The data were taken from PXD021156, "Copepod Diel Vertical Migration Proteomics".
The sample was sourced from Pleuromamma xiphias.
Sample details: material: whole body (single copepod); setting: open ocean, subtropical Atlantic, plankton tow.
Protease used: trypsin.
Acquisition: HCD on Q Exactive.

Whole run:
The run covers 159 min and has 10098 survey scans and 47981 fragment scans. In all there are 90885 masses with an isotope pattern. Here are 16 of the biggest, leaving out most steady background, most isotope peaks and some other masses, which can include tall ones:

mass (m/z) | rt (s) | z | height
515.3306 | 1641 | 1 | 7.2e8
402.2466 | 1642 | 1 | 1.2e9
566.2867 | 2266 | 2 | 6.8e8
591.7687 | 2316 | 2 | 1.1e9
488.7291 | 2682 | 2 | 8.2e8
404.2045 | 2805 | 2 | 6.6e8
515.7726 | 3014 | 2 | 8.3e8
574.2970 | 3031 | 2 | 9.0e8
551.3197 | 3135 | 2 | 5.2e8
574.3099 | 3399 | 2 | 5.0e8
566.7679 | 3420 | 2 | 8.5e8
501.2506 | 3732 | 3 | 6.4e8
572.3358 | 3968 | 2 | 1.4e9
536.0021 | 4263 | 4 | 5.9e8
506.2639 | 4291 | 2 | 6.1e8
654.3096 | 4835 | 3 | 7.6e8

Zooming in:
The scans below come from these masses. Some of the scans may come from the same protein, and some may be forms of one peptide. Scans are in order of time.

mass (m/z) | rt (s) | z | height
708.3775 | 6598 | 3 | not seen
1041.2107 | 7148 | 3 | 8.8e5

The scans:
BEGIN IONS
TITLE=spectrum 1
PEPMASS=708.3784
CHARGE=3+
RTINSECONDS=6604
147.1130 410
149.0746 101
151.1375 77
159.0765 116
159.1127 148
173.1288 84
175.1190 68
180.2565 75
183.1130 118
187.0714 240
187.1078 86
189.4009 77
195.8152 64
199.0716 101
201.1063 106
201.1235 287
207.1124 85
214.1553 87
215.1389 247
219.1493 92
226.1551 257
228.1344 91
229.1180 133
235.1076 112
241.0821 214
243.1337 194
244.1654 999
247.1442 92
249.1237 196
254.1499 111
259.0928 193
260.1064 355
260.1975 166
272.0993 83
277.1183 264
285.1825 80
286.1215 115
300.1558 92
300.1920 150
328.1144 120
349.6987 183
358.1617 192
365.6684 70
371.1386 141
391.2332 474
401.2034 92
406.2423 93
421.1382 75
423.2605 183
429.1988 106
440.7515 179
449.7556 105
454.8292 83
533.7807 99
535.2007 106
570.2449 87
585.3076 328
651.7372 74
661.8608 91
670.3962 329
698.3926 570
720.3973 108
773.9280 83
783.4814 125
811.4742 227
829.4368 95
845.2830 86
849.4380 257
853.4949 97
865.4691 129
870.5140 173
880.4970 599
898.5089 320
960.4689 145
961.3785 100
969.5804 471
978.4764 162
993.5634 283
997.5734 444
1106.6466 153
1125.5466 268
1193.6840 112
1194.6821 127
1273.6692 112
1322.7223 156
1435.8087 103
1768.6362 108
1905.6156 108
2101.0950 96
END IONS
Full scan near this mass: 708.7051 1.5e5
Match: not identified

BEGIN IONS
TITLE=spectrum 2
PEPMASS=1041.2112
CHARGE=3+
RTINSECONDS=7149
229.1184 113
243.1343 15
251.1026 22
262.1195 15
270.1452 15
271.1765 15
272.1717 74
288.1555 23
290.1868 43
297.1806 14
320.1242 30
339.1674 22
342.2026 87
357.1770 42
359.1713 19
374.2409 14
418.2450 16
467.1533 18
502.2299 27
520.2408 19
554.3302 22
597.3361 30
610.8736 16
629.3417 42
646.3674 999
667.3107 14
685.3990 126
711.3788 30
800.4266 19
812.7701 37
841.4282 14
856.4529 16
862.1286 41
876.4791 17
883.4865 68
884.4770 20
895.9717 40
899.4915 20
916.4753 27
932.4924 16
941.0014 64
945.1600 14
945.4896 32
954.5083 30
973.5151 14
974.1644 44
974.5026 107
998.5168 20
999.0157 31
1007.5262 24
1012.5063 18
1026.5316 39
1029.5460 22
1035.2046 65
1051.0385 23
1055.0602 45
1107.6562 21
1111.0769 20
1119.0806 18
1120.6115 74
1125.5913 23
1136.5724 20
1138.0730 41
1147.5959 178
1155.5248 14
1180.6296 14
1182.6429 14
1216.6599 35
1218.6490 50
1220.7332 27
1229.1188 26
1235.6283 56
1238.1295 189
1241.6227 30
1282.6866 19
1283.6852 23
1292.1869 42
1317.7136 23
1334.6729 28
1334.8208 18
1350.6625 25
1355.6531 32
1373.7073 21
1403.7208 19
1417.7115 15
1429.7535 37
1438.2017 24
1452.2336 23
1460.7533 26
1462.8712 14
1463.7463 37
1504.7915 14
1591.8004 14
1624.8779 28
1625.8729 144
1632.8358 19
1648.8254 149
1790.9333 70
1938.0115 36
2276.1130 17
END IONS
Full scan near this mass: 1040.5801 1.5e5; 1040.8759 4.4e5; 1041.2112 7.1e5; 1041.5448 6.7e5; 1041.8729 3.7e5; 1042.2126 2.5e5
Match: SLSSSLQAPVVSTVGMQRLGTTPSVYGGAGGR isolated at M+1 [about even, 60%]
Assigned peaks:
- 932.4924: y19²⁺
- 1026.5316: y21²⁺
- 1125.5913: y23²⁺
- 1373.7073: y28²⁺
- 945.1600: y29³⁺
- 1460.7533: y30²⁺
- 288.1555: b3
- 974.5026: y20-NH3²⁺
- 1452.2336: y30-NH3²⁺
- 270.1452: b3-H2O
- 357.1770: b4-H2O
- 1035.2046: prec-NH3³⁺
- 945.4896: y29³⁺ isotope

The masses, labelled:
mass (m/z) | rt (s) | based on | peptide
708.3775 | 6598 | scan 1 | unassigned
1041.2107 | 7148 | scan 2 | SLSSSLQAPVVSTVGMQRLGTTPSVYGGAGGR isolated at M+1 (uncertain)